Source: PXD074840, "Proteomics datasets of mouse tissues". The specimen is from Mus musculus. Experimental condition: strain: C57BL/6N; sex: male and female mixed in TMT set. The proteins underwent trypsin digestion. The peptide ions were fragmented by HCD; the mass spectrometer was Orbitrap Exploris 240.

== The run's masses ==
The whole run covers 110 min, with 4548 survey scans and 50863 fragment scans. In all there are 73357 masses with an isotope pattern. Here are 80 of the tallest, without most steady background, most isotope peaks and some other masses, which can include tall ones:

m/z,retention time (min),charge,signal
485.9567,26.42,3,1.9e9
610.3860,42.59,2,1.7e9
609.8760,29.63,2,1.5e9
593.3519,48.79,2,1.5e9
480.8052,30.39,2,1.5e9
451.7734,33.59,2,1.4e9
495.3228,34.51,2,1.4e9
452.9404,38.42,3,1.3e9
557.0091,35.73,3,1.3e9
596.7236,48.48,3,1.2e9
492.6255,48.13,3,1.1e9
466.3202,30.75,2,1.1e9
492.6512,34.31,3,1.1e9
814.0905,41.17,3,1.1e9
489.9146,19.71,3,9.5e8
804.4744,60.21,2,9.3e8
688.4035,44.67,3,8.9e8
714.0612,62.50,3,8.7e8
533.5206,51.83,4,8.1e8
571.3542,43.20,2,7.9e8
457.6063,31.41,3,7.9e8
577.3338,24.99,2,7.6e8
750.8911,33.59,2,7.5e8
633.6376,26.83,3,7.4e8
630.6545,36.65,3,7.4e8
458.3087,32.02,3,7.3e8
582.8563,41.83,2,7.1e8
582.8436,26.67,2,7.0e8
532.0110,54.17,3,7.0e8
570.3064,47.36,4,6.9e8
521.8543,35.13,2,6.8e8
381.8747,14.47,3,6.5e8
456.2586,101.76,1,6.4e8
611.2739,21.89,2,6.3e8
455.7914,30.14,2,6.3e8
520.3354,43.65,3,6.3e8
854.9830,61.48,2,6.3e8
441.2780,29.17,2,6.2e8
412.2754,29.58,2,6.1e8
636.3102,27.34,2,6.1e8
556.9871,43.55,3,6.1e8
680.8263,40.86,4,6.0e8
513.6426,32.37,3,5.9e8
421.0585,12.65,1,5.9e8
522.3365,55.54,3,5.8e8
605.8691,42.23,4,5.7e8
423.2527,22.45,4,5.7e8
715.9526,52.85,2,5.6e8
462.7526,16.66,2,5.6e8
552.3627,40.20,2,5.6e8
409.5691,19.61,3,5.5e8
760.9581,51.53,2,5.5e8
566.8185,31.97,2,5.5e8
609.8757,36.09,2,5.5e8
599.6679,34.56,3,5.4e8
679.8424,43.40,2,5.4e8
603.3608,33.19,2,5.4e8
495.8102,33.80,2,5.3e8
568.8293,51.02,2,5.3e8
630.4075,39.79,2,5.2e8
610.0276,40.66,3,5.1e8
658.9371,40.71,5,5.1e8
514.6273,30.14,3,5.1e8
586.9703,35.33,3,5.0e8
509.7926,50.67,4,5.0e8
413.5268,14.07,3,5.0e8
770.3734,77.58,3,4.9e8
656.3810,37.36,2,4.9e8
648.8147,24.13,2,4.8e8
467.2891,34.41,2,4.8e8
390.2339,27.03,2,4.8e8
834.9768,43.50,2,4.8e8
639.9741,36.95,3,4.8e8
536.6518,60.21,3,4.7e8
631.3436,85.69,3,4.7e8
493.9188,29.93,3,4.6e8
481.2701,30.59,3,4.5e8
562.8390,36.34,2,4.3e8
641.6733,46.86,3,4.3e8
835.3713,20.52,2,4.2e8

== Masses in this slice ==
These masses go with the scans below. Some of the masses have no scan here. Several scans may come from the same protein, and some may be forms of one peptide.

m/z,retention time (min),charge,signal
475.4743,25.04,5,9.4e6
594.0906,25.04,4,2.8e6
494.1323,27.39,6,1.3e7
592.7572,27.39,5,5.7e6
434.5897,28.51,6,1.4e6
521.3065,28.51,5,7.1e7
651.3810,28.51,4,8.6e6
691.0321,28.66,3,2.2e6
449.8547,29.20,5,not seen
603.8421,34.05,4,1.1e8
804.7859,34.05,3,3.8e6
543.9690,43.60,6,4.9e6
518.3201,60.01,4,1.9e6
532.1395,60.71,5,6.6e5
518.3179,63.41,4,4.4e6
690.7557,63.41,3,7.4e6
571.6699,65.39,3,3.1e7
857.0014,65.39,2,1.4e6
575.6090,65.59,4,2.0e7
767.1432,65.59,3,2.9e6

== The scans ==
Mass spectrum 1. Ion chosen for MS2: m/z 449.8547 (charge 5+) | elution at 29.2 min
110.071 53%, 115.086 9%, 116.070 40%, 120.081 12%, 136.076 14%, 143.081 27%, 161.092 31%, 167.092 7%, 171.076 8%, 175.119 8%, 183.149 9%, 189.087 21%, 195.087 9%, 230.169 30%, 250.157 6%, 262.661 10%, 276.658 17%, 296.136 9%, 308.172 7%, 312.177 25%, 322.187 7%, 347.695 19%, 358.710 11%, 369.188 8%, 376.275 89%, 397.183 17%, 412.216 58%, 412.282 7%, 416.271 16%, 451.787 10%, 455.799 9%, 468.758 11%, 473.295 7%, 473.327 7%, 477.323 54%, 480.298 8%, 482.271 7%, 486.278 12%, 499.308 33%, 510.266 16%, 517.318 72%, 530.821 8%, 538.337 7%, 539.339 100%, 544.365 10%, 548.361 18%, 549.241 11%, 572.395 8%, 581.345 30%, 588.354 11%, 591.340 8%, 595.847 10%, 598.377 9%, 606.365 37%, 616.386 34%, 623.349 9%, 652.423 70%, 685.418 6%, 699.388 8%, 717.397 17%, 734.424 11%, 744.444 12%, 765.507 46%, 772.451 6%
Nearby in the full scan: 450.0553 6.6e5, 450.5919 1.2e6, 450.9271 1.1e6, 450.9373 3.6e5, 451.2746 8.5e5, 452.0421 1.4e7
ID: (+229.16)-GQHAAEIQPLAQSHATK(+229.16)
Conf.: 99%
From: Myoglobin (Mb, P04247)
Fragment ions: 110.07 is imm. H, 230.17 is tag ion, 276.66 is b3++, 296.14 is int(SHA), 312.18 is b4++, 347.70 is b5++, 376.28 is y1+, 397.18 is int(SHAT), 412.22 is b6++, 468.76 is b7++, 477.32 is y2+, 486.28 is y7++, 548.36 is y3+, 591.34 is y9++, 623.35 is b4+, 685.42 is y4+, 772.45 is y5+

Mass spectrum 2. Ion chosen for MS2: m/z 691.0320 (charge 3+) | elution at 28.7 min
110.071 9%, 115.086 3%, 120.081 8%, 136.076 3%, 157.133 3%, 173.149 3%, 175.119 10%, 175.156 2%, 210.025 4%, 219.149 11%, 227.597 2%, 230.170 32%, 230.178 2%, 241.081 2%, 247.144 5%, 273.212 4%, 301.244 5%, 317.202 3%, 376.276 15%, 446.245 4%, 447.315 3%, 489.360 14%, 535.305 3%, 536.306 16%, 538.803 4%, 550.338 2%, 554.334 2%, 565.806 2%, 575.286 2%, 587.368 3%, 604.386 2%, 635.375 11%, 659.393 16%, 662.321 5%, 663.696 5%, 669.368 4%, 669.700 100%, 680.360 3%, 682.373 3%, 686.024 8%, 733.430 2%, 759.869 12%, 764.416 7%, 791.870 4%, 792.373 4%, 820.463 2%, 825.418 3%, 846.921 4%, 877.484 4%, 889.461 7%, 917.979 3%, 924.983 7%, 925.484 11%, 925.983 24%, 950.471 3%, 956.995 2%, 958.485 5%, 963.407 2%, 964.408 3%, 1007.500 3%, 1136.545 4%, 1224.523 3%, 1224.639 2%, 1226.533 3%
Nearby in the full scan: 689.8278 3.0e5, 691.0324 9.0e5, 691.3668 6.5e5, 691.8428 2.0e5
ID: (+229.16)-SEEDM(+15.99)K(+229.16)GSEDLK(+229.16)
Conf.: 90%
From: Myoglobin (Mb, P04247)
Fragment ions: 230.17 is tag ion, 317.20 is b1+, 376.28 is y1+, 446.25 is b2+, 489.36 is y2+, 575.29 is b3+, 604.39 is y3+, 669.70 is parent-CH4SO+++, 733.43 is y4+, 791.87 is b10++, 792.37 is b10++ M+1, 820.46 is y5+, 877.48 is y6+

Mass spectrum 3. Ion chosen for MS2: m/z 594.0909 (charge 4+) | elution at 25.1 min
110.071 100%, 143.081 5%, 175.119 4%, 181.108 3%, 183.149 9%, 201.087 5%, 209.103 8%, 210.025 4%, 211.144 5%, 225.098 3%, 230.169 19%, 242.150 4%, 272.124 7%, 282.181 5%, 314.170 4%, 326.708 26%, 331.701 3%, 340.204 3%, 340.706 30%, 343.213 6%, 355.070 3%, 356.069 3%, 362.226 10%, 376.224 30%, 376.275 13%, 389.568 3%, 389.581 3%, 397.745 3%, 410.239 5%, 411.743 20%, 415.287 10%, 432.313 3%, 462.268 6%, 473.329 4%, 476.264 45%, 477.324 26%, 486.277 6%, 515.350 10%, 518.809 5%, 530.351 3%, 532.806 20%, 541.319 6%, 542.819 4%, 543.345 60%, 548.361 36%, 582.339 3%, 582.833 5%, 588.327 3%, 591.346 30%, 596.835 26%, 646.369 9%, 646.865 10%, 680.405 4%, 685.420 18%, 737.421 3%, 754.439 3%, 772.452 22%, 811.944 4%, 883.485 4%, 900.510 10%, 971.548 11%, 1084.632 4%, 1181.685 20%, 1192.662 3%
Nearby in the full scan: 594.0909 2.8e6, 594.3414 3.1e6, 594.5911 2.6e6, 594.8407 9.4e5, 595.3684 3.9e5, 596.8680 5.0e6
Compared with scan 1, this peptide measures about 128.10 Da heavier. The peaks in common include that scan's y1+, y2+, y3+, y4+, y5+, y7++ and y9++. Shifted by that mass, divided by the ion's charge: that scan's b3++ to 340.71 (b4++ here), b4++ to 376.22 (b5++ here), b5++ to 411.74 (b6++ here), b6++ to 476.26 (b7++ here), b7++ to 532.81 (b8++ here).
ID: (+229.16)-KGQHAAEIQPLAQSHATK(+229.16)
Conf.: 90%
Other possibilities: K(+229.16)GQHAAEIQPLAQSHATK(+229.16) (5%)
From: Myoglobin (Mb, P04247)
Fragment ions under the best match: 110.07 is imm. H, 143.08 is int(AA), 181.11 is int(HA-CO), 183.15 is int(PL-CO), 201.09 is int(AE), 209.10 is int(HA), 211.14 is int(PL), 225.10 is int(SH), 230.17 is tag ion, 242.15 is int(IQ), 272.12 is int(AAE), 282.18 is int(PLA), 314.17 is int(AEI), 331.70 is b4-H2O++, 340.71 is b4++, 343.21 is y4++, 376.22 is b5++, 376.28 is y1+, 410.24 is int(QPLA), 411.74 is b6++, 415.29 is b2+, 476.26 is b7++, 477.32 is y2+, 486.28 is y7++, 515.35 is a3+, 530.35 is y3-H2O+, 532.81 is b8++, 542.82 is y8++, 543.35 is b3+, 548.36 is y3+, 582.34 is y9-H2O++, 582.83 is y9-NH3++, 588.33 is b9-NH3++, 591.35 is y9++, 596.84 is b9++, 646.37 is y10-H2O++, 646.87 is y10-NH3++, 680.41 is b4+, 685.42 is y4+, 737.42 is b12++, 754.44 is y5-H2O+, 772.45 is y5+, 883.49 is y6-NH3+, 900.51 is y6+, 971.55 is y7+, 1084.63 is y8+, 1181.69 is y9+, 1192.66 is b9+

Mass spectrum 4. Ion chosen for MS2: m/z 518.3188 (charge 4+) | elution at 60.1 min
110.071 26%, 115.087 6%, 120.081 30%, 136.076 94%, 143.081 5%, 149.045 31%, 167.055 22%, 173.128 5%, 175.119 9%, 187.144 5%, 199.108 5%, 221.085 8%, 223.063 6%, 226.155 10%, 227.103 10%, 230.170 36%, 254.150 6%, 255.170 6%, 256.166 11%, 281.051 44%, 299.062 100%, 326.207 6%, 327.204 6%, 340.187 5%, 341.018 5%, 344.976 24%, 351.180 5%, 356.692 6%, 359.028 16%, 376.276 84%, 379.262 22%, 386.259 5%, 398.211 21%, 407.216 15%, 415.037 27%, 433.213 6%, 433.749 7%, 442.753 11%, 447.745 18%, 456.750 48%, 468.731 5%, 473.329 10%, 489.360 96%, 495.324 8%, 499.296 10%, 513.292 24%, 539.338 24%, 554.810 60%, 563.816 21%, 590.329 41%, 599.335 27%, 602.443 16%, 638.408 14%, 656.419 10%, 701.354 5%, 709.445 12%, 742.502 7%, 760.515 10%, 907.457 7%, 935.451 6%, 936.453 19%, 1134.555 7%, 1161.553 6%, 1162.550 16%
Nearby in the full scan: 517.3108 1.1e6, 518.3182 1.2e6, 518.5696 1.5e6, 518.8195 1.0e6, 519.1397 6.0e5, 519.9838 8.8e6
ID: (+229.16)-KHGC(+57.02)TVLTALGTILK(+229.16)
Conf.: 60%
Other possibilities: K(+229.16)HGC(+57.02)TVLTALGTILK(+229.16) (35%)
From: Myoglobin (Mb, P04247)
Fragment ions under the best match: 110.07 is imm. H, 230.17 is tag ion, 356.69 is b4++, 376.28 is y1+, 398.21 is b5-H2O++, 407.22 is b5++, 447.75 is b6-H2O++, 456.75 is b6++, 489.36 is y2+, 495.32 is b2+, 513.29 is b7++, 554.81 is b8-H2O++, 563.82 is b8++, 590.33 is b9-H2O++, 599.34 is b9++, 602.44 is y3+, 742.50 is y5-H2O+, 760.52 is y5+

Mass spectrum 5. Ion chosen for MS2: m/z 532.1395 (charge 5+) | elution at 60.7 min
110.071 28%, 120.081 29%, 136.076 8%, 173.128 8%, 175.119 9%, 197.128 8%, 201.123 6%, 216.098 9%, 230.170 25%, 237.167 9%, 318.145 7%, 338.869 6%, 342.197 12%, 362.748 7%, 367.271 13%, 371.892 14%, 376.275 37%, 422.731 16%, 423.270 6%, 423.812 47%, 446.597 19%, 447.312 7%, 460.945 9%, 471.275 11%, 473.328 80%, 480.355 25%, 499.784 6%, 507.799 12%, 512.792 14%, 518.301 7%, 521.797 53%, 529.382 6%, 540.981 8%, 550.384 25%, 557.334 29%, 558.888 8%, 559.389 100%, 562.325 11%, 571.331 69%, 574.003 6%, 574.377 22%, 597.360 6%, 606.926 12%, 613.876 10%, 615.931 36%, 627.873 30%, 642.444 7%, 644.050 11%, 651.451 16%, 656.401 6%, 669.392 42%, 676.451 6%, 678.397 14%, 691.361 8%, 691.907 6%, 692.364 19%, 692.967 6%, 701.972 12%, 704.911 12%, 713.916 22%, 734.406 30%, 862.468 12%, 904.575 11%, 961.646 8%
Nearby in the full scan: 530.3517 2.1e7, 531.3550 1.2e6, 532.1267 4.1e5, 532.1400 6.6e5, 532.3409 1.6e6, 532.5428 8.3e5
ID: (+229.16)-K(+229.16)HGC(+57.02)TVLTALGTILK(+229.16)K(+229.16)
Conf.: 99%
From: Myoglobin (Mb, P04247)
Fragment ions: 110.07 is imm. H, 173.13 is int(TV-CO), 201.12 is int(TV), 230.17 is tag ion, 362.75 is b2++, 367.27 is y2++, 376.28 is y1+, 423.81 is y3++, 471.28 is b4++, 480.36 is y4++, 512.79 is b5-H2O++, 521.80 is b5++, 550.38 is y6-H2O++, 559.39 is y6++, 562.33 is b6-H2O++, 571.33 is b6++, 606.93 is y7-H2O++, 615.93 is y7++, 627.87 is b7++, 642.44 is y8-H2O++, 651.45 is y8++, 669.39 is b8-H2O++, 678.40 is b8++, 692.97 is y9-H2O++, 701.97 is y9++, 704.91 is b9-H2O++, 713.92 is b9++

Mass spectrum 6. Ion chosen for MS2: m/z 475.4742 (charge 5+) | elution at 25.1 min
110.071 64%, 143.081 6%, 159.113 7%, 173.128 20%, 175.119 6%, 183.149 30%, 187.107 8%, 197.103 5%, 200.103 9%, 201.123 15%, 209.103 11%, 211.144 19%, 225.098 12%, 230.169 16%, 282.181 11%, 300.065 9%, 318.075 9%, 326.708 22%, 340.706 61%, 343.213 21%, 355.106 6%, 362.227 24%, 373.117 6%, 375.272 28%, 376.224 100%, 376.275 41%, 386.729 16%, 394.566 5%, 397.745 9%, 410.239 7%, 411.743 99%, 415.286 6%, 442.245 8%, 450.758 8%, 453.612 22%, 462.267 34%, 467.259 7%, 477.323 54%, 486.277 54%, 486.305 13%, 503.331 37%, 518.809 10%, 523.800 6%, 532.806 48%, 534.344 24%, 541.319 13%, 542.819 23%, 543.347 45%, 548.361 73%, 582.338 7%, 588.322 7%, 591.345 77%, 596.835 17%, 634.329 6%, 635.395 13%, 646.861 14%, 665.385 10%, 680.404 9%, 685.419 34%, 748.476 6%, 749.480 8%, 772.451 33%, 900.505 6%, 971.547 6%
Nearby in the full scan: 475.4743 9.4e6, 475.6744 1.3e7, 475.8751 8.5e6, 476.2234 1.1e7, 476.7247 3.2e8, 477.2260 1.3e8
Same neutral mass as scan 3, in a different charge state and at about the same time. A modification may sit on another residue here, which would move the fragments between the two sites. The peaks in common include scan 3's y4+, y4++, y5+, y6+, y7+, y7++, y8++ and y9++.
ID: K(+229.16)GQHAAEIQPLAQSHATK(+229.16)
Conf.: 75%
Other possibilities: (+229.16)-KGQHAAEIQPLAQSHATK(+229.16) (20%)
From: Myoglobin (Mb, P04247)
Fragment ions under the best match: 110.07 is imm. H, 143.08 is int(AA), 183.15 is int(PL-CO), 197.10 is int(SH-CO), 200.10 is int(AQ), 209.10 is int(HA), 211.14 is int(PL), 225.10 is int(SH), 230.17 is tag ion, 282.18 is int(PLA), 340.71 is b4++, 343.21 is y4++, 376.22 is b5++, 376.28 is y1+, 386.73 is y5++, 394.57 is y9+++, 410.24 is int(QPLA), 411.74 is b6++, 415.29 is b2+, 442.25 is y6-NH3++, 450.76 is y6++, 467.26 is b7-H2O++, 477.32 is y2+, 486.28 is y7++, 523.80 is b8-H2O++, 532.81 is b8++, 542.82 is y8++, 543.35 is b3+, 548.36 is y3+, 582.34 is y9-H2O++, 588.32 is b9-NH3++, 591.35 is y9++, 596.84 is b9++, 634.33 is int(PLAQSH), 646.86 is y10-NH3++, 680.40 is b4+, 685.42 is y4+, 772.45 is y5+, 900.51 is y6+, 971.55 is y7+

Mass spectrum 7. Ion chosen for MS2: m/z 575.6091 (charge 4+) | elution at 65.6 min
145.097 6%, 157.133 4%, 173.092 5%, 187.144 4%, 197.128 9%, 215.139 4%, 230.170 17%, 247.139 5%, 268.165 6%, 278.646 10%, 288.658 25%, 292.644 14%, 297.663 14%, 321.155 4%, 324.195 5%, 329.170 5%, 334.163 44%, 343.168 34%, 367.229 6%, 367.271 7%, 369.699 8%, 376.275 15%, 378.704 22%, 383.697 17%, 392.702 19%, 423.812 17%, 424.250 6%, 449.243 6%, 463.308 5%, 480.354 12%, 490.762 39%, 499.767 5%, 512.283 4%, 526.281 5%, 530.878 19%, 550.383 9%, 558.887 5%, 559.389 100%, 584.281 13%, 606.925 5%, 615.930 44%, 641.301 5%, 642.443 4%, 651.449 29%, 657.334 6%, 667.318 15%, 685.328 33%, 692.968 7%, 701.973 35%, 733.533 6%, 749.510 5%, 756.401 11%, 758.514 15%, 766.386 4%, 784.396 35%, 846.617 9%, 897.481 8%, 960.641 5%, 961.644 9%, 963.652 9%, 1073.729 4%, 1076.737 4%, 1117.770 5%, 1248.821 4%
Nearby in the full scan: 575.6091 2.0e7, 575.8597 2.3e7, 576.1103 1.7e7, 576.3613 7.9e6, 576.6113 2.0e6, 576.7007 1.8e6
Against scan 5, this peptide measures about 357.25 Da lighter. Recurring here: scan 5's y1+, y2++, y3++, y4++, y6++, y7++, y8++ and y9++. Moved by the same mass, divided by the ion's charge: that scan's b4++ to 292.64 (b3++ here), b5++ to 343.17 (b4++ here), b6++ to 392.70 (b5++ here), b7++ to 449.24 (b6++ here), b8++ to 499.77 (b7++ here).
ID: (+229.16)-HGC(+57.02)TVLTALGTILK(+229.16)K(+229.16)
Conf.: 99%
From: Myoglobin (Mb, P04247)
Fragment ions: 145.10 is int(TA-CO), 173.09 is int(TA), 187.14 is int(LT-CO), 197.13 is int(LT-H2O), 215.14 is int(LT), 230.17 is tag ion, 292.64 is b3++, 334.16 is b4-H2O++, 343.17 is b4++, 367.23 is b1+, 367.27 is y2++, 376.28 is y1+, 383.70 is b5-H2O++, 392.70 is b5++, 423.81 is y3++, 424.25 is b2+, 449.24 is b6++, 480.35 is y4++, 490.76 is b7-H2O++, 499.77 is b7++, 526.28 is b8-H2O++, 530.88 is y5++, 550.38 is y6-H2O++, 559.39 is y6++, 584.28 is b3+, 606.93 is y7-H2O++, 615.93 is y7++, 642.44 is y8-H2O++, 651.45 is y8++, 657.33 is a4+, 667.32 is b4-H2O+, 685.33 is b4+, 692.97 is y9-H2O++, 701.97 is y9++, 733.53 is y2+, 749.51 is y10-H2O++, 756.40 is a5+, 758.51 is y10++, 766.39 is b5-H2O+, 784.40 is b5+, 846.62 is y3+, 897.48 is b6+, 1117.77 is y6+

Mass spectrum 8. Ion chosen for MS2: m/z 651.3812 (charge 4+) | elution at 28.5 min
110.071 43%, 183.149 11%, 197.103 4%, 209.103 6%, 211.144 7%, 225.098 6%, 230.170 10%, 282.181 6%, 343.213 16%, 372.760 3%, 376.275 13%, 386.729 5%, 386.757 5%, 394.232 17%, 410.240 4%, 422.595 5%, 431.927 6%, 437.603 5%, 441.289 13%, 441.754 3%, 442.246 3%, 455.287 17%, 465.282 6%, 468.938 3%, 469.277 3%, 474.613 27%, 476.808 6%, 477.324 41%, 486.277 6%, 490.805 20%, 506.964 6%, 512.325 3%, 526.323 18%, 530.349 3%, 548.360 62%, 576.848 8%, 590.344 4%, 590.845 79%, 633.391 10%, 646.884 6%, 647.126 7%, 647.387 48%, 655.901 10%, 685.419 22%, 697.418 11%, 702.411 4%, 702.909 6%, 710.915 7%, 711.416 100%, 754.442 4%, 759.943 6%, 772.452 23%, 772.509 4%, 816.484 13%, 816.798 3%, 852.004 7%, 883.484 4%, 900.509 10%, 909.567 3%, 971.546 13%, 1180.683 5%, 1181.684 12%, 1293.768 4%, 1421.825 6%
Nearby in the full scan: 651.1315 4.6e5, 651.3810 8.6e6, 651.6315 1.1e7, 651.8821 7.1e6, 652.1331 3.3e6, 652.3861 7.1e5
Compared with scan 3, this peptide measures about 229.16 Da heavier. Shared peaks include that scan's y3+, y4+, y4++, y5+, y6+, y7+, y7++ and y9+. Shifted by that mass, divided by the ion's charge: that scan's b3+ to 772.51, b4+ to 909.57, b4++ to 455.29, b5++ to 490.81, b6++ to 526.32.
ID: (+229.16)-K(+229.16)GQHAAEIQPLAQSHATK(+229.16)
Conf.: 99%
From: Myoglobin (Mb, P04247)
Fragment ions: 110.07 is imm. H, 183.15 is int(PL-CO), 197.10 is int(SH-CO), 209.10 is int(HA), 211.14 is int(PL), 225.10 is int(SH), 230.17 is tag ion, 282.18 is int(PLA), 343.21 is y4++, 376.28 is y1+, 386.73 is y5++, 386.76 is b3++, 394.23 is b7+++, 410.24 is int(QPLA), 431.93 is b8+++, 441.75 is y6-H2O++, 442.25 is y6-NH3++, 455.29 is b4++, 474.61 is b9+++, 477.32 is y2+, 486.28 is y7++, 490.81 is b5++, 506.96 is b10+++, 526.32 is b6++, 530.35 is y3-H2O+, 548.36 is y3+, 590.85 is b7++, 646.88 is parent-H2O++++, 647.13 is parent-NH3++++, 647.39 is b8++, 685.42 is y4+, 702.41 is b9-H2O++, 702.91 is b9-NH3++, 711.42 is b9++, 754.44 is y5-H2O+, 759.94 is b10++, 772.45 is y5+, 772.51 is b3+, 816.48 is b11++, 852.00 is b12++, 883.48 is y6-NH3+, 900.51 is y6+, 909.57 is b4+, 971.55 is y7+, 1180.68 is b7+, 1181.68 is y9+, 1293.77 is b8+, 1421.83 is b9+

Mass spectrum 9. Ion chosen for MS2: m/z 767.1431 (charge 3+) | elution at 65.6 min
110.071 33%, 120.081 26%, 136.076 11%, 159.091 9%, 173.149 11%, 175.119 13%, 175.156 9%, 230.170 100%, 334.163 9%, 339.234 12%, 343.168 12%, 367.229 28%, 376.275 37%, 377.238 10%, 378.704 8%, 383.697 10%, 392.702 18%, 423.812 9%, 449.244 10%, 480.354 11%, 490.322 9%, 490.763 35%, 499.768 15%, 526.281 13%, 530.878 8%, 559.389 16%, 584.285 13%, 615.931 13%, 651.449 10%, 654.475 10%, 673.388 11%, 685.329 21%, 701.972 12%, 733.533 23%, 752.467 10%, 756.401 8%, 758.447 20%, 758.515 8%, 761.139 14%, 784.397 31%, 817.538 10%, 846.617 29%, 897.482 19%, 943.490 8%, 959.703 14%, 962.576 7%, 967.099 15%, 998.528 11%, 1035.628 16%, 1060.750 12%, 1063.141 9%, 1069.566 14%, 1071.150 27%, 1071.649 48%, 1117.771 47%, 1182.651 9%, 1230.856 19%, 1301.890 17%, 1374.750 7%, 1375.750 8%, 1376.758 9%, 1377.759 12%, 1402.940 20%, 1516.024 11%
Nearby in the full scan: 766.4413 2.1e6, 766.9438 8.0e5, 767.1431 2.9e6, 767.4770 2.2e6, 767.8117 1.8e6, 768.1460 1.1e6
The same neutral mass as scan 7, in a different charge state and at about the same time. Recurring here: scan 7's y4++, y5++, y6+, y6++, y7++, y8++, y9++ and y10++.
ID: (+229.16)-HGC(+57.02)TVLTALGTILK(+229.16)K(+229.16)
Conf.: 99%
From: Myoglobin (Mb, P04247)
Fragment ions: 110.07 is imm. H, 230.17 is tag ion, 334.16 is b4-H2O++, 339.23 is a1+, 343.17 is b4++, 367.23 is b1+, 376.28 is y1+, 383.70 is b5-H2O++, 392.70 is b5++, 423.81 is y3++, 449.24 is b6++, 480.35 is y4++, 490.76 is b7-H2O++, 499.77 is b7++, 526.28 is b8-H2O++, 530.88 is y5++, 559.39 is y6++, 584.29 is b3+, 615.93 is y7++, 651.45 is y8++, 685.33 is b4+, 701.97 is y9++, 733.53 is y2+, 756.40 is a5+, 758.52 is y10++, 761.14 is parent-H2O+++, 784.40 is b5+, 846.62 is y3+, 897.48 is b6+, 959.70 is y4+, 962.58 is b14++, 967.10 is y14++, 998.53 is b7+, 1060.75 is y5+, 1069.57 is b8+, 1117.77 is y6+, 1182.65 is b9+, 1230.86 is y7+, 1301.89 is y8+, 1402.94 is y9+, 1516.02 is y10+

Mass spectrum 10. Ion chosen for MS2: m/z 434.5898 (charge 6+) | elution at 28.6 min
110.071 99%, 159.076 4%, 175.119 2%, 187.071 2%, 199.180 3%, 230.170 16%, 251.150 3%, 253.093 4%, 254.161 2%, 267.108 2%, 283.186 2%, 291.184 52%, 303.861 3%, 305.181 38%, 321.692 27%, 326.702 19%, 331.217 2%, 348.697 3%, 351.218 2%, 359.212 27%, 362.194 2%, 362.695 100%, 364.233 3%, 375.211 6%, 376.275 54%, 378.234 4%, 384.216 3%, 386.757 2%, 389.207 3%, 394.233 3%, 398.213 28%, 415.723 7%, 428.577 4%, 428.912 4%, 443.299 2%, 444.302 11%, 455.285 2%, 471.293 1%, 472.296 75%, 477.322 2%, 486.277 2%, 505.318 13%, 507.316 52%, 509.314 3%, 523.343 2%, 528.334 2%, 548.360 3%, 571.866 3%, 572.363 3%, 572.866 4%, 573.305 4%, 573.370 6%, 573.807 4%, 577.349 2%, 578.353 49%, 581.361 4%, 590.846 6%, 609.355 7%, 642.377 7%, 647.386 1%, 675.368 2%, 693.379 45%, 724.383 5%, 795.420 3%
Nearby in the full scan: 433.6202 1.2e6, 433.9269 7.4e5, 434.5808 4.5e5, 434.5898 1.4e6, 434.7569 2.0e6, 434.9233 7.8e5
The same neutral mass as scan 8, in a different charge state and at about the same time. Recurring here: scan 8's b4++, b7++, b7+++, b8++, y1+, y2+, y3+ and y7++.
ID: (+229.16)-K(+229.16)GQHAAEIQPLAQSHATK(+229.16)
Conf.: 99%
From: Myoglobin (Mb, P04247)
Fragment ions: 110.07 is imm. H, 230.17 is tag ion, 303.86 is b4+++, 351.22 is b6+++, 376.28 is y1+, 386.76 is b3++, 394.23 is b7+++, 455.29 is b4++, 477.32 is y2+, 486.28 is y7++, 548.36 is y3+, 590.85 is b7++, 647.39 is b8++

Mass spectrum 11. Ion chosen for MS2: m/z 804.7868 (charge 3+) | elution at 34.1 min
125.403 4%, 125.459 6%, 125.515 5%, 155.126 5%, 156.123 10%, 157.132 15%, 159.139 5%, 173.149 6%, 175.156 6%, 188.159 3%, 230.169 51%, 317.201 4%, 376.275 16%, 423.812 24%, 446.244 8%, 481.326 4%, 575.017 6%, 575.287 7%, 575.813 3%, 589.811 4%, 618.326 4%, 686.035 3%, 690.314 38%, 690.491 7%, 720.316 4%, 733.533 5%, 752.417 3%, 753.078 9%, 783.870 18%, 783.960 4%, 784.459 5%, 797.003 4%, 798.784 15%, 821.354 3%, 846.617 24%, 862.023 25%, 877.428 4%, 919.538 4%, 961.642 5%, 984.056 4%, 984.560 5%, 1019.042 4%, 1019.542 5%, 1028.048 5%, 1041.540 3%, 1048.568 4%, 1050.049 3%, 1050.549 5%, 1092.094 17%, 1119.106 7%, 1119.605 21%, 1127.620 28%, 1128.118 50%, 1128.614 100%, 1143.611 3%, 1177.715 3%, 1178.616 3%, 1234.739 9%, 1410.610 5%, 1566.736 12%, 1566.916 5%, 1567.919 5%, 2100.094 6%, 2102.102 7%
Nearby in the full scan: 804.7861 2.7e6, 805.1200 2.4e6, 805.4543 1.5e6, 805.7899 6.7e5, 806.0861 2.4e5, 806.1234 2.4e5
Relative to scan 2, the neutral mass is about 341.26 Da heavier. Shared peaks include that scan's b1+, b2+, b3+ and y1+.
ID: (+229.16)-SEEDMK(+229.16)GSEDLK(+229.16)K(+229.16)
Conf.: 99%
From: Myoglobin (Mb, P04247)
Fragment ions: 230.17 is tag ion, 317.20 is b1+, 376.28 is y1+, 423.81 is y3++, 446.24 is b2+, 481.33 is y4++, 575.29 is b3+, 589.81 is b6++, 618.33 is b7++, 690.31 is b4+, 733.53 is y2+, 783.87 is b10++, 798.78 is parent-H2O+++, 821.35 is b5+, 846.62 is y3+, 862.02 is y9++, 919.54 is y10++, 961.64 is y4+, 984.06 is y11++, 984.56 is y11++ M+1, 1019.04 is b12++, 1019.54 is b12++ M+1, 1177.72 is y6+, 1178.62 is b6+, 1234.74 is y7+, 1566.74 is b10+

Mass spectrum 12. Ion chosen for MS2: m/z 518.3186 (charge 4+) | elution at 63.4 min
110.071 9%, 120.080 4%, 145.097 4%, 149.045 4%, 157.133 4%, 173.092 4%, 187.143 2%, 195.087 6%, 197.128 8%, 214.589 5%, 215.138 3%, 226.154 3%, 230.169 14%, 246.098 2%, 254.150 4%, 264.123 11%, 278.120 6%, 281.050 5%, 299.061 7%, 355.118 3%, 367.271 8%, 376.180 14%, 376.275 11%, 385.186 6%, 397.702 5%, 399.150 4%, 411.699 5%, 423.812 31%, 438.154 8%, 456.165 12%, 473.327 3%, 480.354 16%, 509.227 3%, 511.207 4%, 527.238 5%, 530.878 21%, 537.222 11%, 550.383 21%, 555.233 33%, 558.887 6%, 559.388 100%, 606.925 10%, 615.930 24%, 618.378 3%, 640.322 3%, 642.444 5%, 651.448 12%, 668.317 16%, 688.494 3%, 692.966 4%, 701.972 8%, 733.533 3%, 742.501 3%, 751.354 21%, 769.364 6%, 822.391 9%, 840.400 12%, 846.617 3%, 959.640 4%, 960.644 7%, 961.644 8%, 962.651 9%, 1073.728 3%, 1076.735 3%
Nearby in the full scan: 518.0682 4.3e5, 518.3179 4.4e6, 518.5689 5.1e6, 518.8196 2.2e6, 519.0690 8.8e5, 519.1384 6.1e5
Relative to scan 7, the neutral mass is about 229.16 Da lighter. The peaks in common include scan 7's y3+, y3++, y4++, y5++, y6++, y7++, y8++ and y9++. Shifted by that mass, divided by the ion's charge: that scan's b2+ to 195.09, b3+ to 355.12, b4+ to 456.17, b5+ to 555.23, b5++ to 278.12.
ID: HGC(+57.02)TVLTALGTILK(+229.16)K(+229.16)
Conf.: 99%
From: Myoglobin (Mb, P04247)
Fragment ions: 110.07 is imm. H, 145.10 is int(TA-CO), 173.09 is int(TA), 187.14 is int(LT-CO), 195.09 is b2+, 197.13 is int(LT-H2O), 215.14 is int(LT), 230.17 is tag ion, 278.12 is b5++, 355.12 is b3+, 367.27 is y2++, 376.18 is b7-H2O++, 376.28 is y1+, 385.19 is b7++, 411.70 is b8-H2O++, 423.81 is y3++, 438.15 is b4-H2O+, 456.17 is b4+, 480.35 is y4++, 527.24 is a5+, 530.88 is y5++, 537.22 is b5-H2O+, 550.38 is y6-H2O++, 555.23 is b5+, 559.39 is y6++, 606.93 is y7-H2O++, 615.93 is y7++, 640.32 is a6+, 642.44 is y8-H2O++, 651.45 is y8++, 668.32 is b6+, 692.97 is y9-H2O++, 701.97 is y9++, 733.53 is y2+, 751.35 is b7-H2O+, 769.36 is b7+, 822.39 is b8-H2O+, 840.40 is b8+, 846.62 is y3+

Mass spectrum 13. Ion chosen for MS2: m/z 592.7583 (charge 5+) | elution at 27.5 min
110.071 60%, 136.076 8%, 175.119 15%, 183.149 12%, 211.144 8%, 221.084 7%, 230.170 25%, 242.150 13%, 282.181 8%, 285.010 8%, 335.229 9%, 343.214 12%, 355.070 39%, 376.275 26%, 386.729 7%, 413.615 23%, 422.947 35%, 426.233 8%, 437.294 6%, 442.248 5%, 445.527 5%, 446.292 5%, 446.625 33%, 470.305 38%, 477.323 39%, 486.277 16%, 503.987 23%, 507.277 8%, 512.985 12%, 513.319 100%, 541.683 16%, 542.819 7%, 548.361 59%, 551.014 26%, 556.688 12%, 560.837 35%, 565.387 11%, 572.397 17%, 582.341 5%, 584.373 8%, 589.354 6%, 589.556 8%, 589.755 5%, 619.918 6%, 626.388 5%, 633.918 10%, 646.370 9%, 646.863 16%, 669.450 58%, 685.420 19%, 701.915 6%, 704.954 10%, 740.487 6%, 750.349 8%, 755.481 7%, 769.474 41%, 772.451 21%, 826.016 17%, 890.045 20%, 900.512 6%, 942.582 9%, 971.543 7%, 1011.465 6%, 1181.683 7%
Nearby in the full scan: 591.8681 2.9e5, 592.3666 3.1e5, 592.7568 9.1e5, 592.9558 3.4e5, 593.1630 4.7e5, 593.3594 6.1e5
Against scan 8, the neutral mass is about 357.26 Da heavier. Shared peaks include scan 8's y4+, y4++, y5+, y5++, y6+, y7+, y7++ and y9+. Moved by the same mass, divided by the ion's charge: scan 8's b3++ to 565.39 (b4++ here), b4++ to 633.92 (b5++ here), b6++ to 704.95 (b7++ here), b7++ to 769.47 (b8++ here), b7+++ to 513.32 (b8+++ here).
ID: (+229.16)-K(+229.16)K(+229.16)GQHAAEIQPLAQSHATK(+229.16)
Conf.: 99%
From: Myoglobin (Mb, P04247)
Fragment ions: 110.07 is imm. H, 183.15 is int(PL-CO), 211.14 is int(PL), 230.17 is tag ion, 242.15 is int(IQ), 282.18 is int(PLA), 343.21 is y4++, 376.28 is y1+, 386.73 is y5++, 422.95 is b5+++, 442.25 is y6-NH3++, 446.63 is b6+++, 470.31 is b7+++, 477.32 is y2+, 486.28 is y7++, 513.32 is b8+++, 542.82 is y8++, 548.36 is y3+, 551.01 is b9+++, 565.39 is b4++, 582.34 is y9-H2O++, 589.35 is parent-NH3^5, 589.56 is parent-NH3^5 M+1, 589.76 is parent-NH3^5 M+2, 633.92 is b5++, 646.37 is y10-H2O++, 646.86 is y10-NH3++, 685.42 is y4+, 704.95 is b7++, 769.47 is b8++, 772.45 is y5+, 826.02 is b9++, 890.05 is b10++, 900.51 is y6+, 971.54 is y7+, 1181.68 is y9+

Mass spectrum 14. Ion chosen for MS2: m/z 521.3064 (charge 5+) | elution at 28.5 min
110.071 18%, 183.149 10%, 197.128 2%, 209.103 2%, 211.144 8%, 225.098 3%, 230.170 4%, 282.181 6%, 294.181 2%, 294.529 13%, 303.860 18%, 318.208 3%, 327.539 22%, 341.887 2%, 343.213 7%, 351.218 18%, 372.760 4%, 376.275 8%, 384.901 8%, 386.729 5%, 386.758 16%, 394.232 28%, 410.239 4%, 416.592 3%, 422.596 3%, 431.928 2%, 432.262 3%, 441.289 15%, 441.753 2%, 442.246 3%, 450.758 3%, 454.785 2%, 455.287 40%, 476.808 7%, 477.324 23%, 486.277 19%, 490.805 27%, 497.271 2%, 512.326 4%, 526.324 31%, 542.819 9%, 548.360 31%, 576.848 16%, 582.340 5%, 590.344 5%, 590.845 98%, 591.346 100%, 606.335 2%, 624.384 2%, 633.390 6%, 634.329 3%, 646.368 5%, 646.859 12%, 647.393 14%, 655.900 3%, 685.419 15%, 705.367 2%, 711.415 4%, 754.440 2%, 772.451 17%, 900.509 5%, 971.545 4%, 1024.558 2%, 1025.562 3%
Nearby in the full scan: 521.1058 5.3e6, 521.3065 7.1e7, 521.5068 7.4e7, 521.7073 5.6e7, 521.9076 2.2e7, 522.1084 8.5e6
The same neutral mass as scan 8, in a different charge state and at about the same time. The peaks in common include scan 8's y3+, y4+, y4++, y5+, y5++, y6+, y7+ and y7++.
ID: (+229.16)-K(+229.16)GQHAAEIQPLAQSHATK(+229.16)
Conf.: 99%
From: Myoglobin (Mb, P04247)
Fragment ions: 110.07 is imm. H, 183.15 is int(PL-CO), 209.10 is int(HA), 211.14 is int(PL), 225.10 is int(SH), 230.17 is tag ion, 282.18 is int(PLA), 303.86 is b4+++, 327.54 is b5+++, 343.21 is y4++, 351.22 is b6+++, 376.28 is y1+, 386.73 is y5++, 386.76 is b3++, 394.23 is b7+++, 410.24 is int(QPLA), 431.93 is b8+++, 432.26 is b8+++ M+1, 441.75 is y6-H2O++, 442.25 is y6-NH3++, 450.76 is y6++, 455.29 is b4++, 477.32 is y2+, 486.28 is y7++, 490.81 is b5++, 497.27 is int(PLAQS), 526.32 is b6++, 542.82 is y8++, 548.36 is y3+, 590.85 is b7++, 591.35 is y9++, 634.33 is int(PLAQSH), 646.37 is y10-H2O++, 646.86 is y10-NH3++, 647.39 is b8++, 685.42 is y4+, 711.42 is b9++, 754.44 is y5-H2O+, 772.45 is y5+, 900.51 is y6+, 971.55 is y7+

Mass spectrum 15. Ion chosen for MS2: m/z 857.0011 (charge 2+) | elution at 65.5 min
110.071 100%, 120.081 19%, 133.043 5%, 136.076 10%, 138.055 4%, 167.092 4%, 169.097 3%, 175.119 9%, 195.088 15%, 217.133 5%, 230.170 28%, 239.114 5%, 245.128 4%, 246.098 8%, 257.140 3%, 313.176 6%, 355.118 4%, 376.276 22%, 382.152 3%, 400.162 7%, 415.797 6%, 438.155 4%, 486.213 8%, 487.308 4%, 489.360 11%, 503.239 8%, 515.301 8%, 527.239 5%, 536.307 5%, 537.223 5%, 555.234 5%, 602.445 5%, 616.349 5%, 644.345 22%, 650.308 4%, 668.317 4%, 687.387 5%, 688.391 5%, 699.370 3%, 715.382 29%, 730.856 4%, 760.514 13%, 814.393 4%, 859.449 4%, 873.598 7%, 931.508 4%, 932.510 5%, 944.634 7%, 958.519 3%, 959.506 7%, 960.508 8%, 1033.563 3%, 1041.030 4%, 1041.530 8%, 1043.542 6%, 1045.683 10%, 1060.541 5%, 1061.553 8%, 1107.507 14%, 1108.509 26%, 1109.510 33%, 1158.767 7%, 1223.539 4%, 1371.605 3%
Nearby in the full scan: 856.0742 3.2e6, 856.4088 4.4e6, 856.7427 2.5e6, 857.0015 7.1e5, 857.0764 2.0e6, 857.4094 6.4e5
Compared with scan 12, the neutral mass is about 357.26 Da lighter. Shared peaks include that scan's b2+, b3+, b5+, b6+ and y1+. Shifted by that mass: scan 12's y3+ to 489.36 (y2+ here).
ID: HGC(+57.02)TVLTALGTILK(+229.16)
Conf.: 99%
From: Myoglobin (Mb, P04247)
Fragment ions: 110.07 is imm. H, 133.04 is imm. C(cam), 167.09 is a2+, 195.09 is b2+, 230.17 is tag ion, 355.12 is b3+, 376.28 is y1+, 438.16 is b4-H2O+, 489.36 is y2+, 527.24 is a5+, 537.22 is b5-H2O+, 555.23 is b5+, 602.45 is y3+, 650.31 is b6-H2O+, 668.32 is b6+, 760.51 is y5+, 873.60 is y6+, 944.63 is y7+, 1045.68 is y8+, 1158.77 is y9+

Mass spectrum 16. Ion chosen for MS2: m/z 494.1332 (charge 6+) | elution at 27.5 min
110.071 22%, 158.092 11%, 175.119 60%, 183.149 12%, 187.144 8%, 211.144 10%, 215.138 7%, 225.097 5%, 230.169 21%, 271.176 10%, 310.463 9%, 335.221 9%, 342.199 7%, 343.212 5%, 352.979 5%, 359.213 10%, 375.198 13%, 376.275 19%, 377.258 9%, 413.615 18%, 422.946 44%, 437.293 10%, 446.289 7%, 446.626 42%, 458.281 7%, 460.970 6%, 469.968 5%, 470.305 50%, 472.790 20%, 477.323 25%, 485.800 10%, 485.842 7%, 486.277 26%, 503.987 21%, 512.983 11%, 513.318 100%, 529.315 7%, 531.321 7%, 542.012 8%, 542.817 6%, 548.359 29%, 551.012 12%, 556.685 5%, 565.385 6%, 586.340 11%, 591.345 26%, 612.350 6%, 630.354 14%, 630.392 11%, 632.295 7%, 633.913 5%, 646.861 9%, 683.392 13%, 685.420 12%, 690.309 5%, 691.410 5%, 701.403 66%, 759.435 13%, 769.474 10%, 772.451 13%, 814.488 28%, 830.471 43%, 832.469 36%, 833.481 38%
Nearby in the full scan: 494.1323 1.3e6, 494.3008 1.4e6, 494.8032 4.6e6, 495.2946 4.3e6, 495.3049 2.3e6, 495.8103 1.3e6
Same neutral mass as scan 13, at another charge and at about the same time. Shared peaks include that scan's y1+, y2+, y3+, y4+, y4++, y5+, y7++ and y8++.
ID: (+229.16)-K(+229.16)K(+229.16)GQHAAEIQPLAQSHATK(+229.16)
Conf.: 99%
From: Myoglobin (Mb, P04247)
Fragment ions: 110.07 is imm. H, 183.15 is int(PL-CO), 211.14 is int(PL), 225.10 is int(SH), 230.17 is tag ion, 343.21 is y4++, 376.28 is y1+, 377.26 is b4+++, 422.95 is b5+++, 446.63 is b6+++, 470.31 is b7+++, 477.32 is y2+, 486.28 is y7++, 513.32 is b8+++, 542.82 is y8++, 548.36 is y3+, 551.01 is b9+++, 565.39 is b4++, 591.35 is y9++, 633.91 is b5++, 646.86 is y10-NH3++, 685.42 is y4+, 769.47 is b8++, 772.45 is y5+

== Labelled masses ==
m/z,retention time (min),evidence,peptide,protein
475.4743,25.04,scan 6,K(+229.16)GQHAAEIQPLAQSHATK(+229.16) (site uncertain),Mb
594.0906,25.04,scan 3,(+229.16)-KGQHAAEIQPLAQSHATK(+229.16) (site uncertain),Mb
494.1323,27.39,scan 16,(+229.16)-K(+229.16)K(+229.16)GQHAAEIQPLAQSHATK(+229.16),Mb
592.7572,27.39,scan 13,(+229.16)-K(+229.16)K(+229.16)GQHAAEIQPLAQSHATK(+229.16),Mb
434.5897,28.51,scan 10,(+229.16)-K(+229.16)GQHAAEIQPLAQSHATK(+229.16),Mb
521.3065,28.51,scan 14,(+229.16)-K(+229.16)GQHAAEIQPLAQSHATK(+229.16),Mb
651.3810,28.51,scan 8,(+229.16)-K(+229.16)GQHAAEIQPLAQSHATK(+229.16),Mb
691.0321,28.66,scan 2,(+229.16)-SEEDM(+15.99)K(+229.16)GSEDLK(+229.16),Mb
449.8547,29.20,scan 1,(+229.16)-GQHAAEIQPLAQSHATK(+229.16),Mb
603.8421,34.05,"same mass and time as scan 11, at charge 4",(+229.16)-SEEDMK(+229.16)GSEDLK(+229.16)K(+229.16),Mb
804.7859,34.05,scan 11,(+229.16)-SEEDMK(+229.16)GSEDLK(+229.16)K(+229.16),Mb
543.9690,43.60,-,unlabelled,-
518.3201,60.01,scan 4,(+229.16)-KHGC(+57.02)TVLTALGTILK(+229.16) (site uncertain),Mb
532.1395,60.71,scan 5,(+229.16)-K(+229.16)HGC(+57.02)TVLTALGTILK(+229.16)K(+229.16),Mb
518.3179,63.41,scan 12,HGC(+57.02)TVLTALGTILK(+229.16)K(+229.16),Mb
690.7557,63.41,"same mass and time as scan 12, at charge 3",HGC(+57.02)TVLTALGTILK(+229.16)K(+229.16),Mb
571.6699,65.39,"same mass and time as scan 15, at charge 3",HGC(+57.02)TVLTALGTILK(+229.16),Mb
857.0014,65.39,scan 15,HGC(+57.02)TVLTALGTILK(+229.16),Mb
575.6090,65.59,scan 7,(+229.16)-HGC(+57.02)TVLTALGTILK(+229.16)K(+229.16),Mb
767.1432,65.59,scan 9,(+229.16)-HGC(+57.02)TVLTALGTILK(+229.16)K(+229.16),Mb

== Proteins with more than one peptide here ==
- Scans 1, 2, 3, 4, 5, 6, 7, 8, 9, 10, 11, 12, 13, 14, 15 and 16: 9 peptides of Myoglobin (Mb, P04247). These scans cover residues 52-97 of its 154 residues.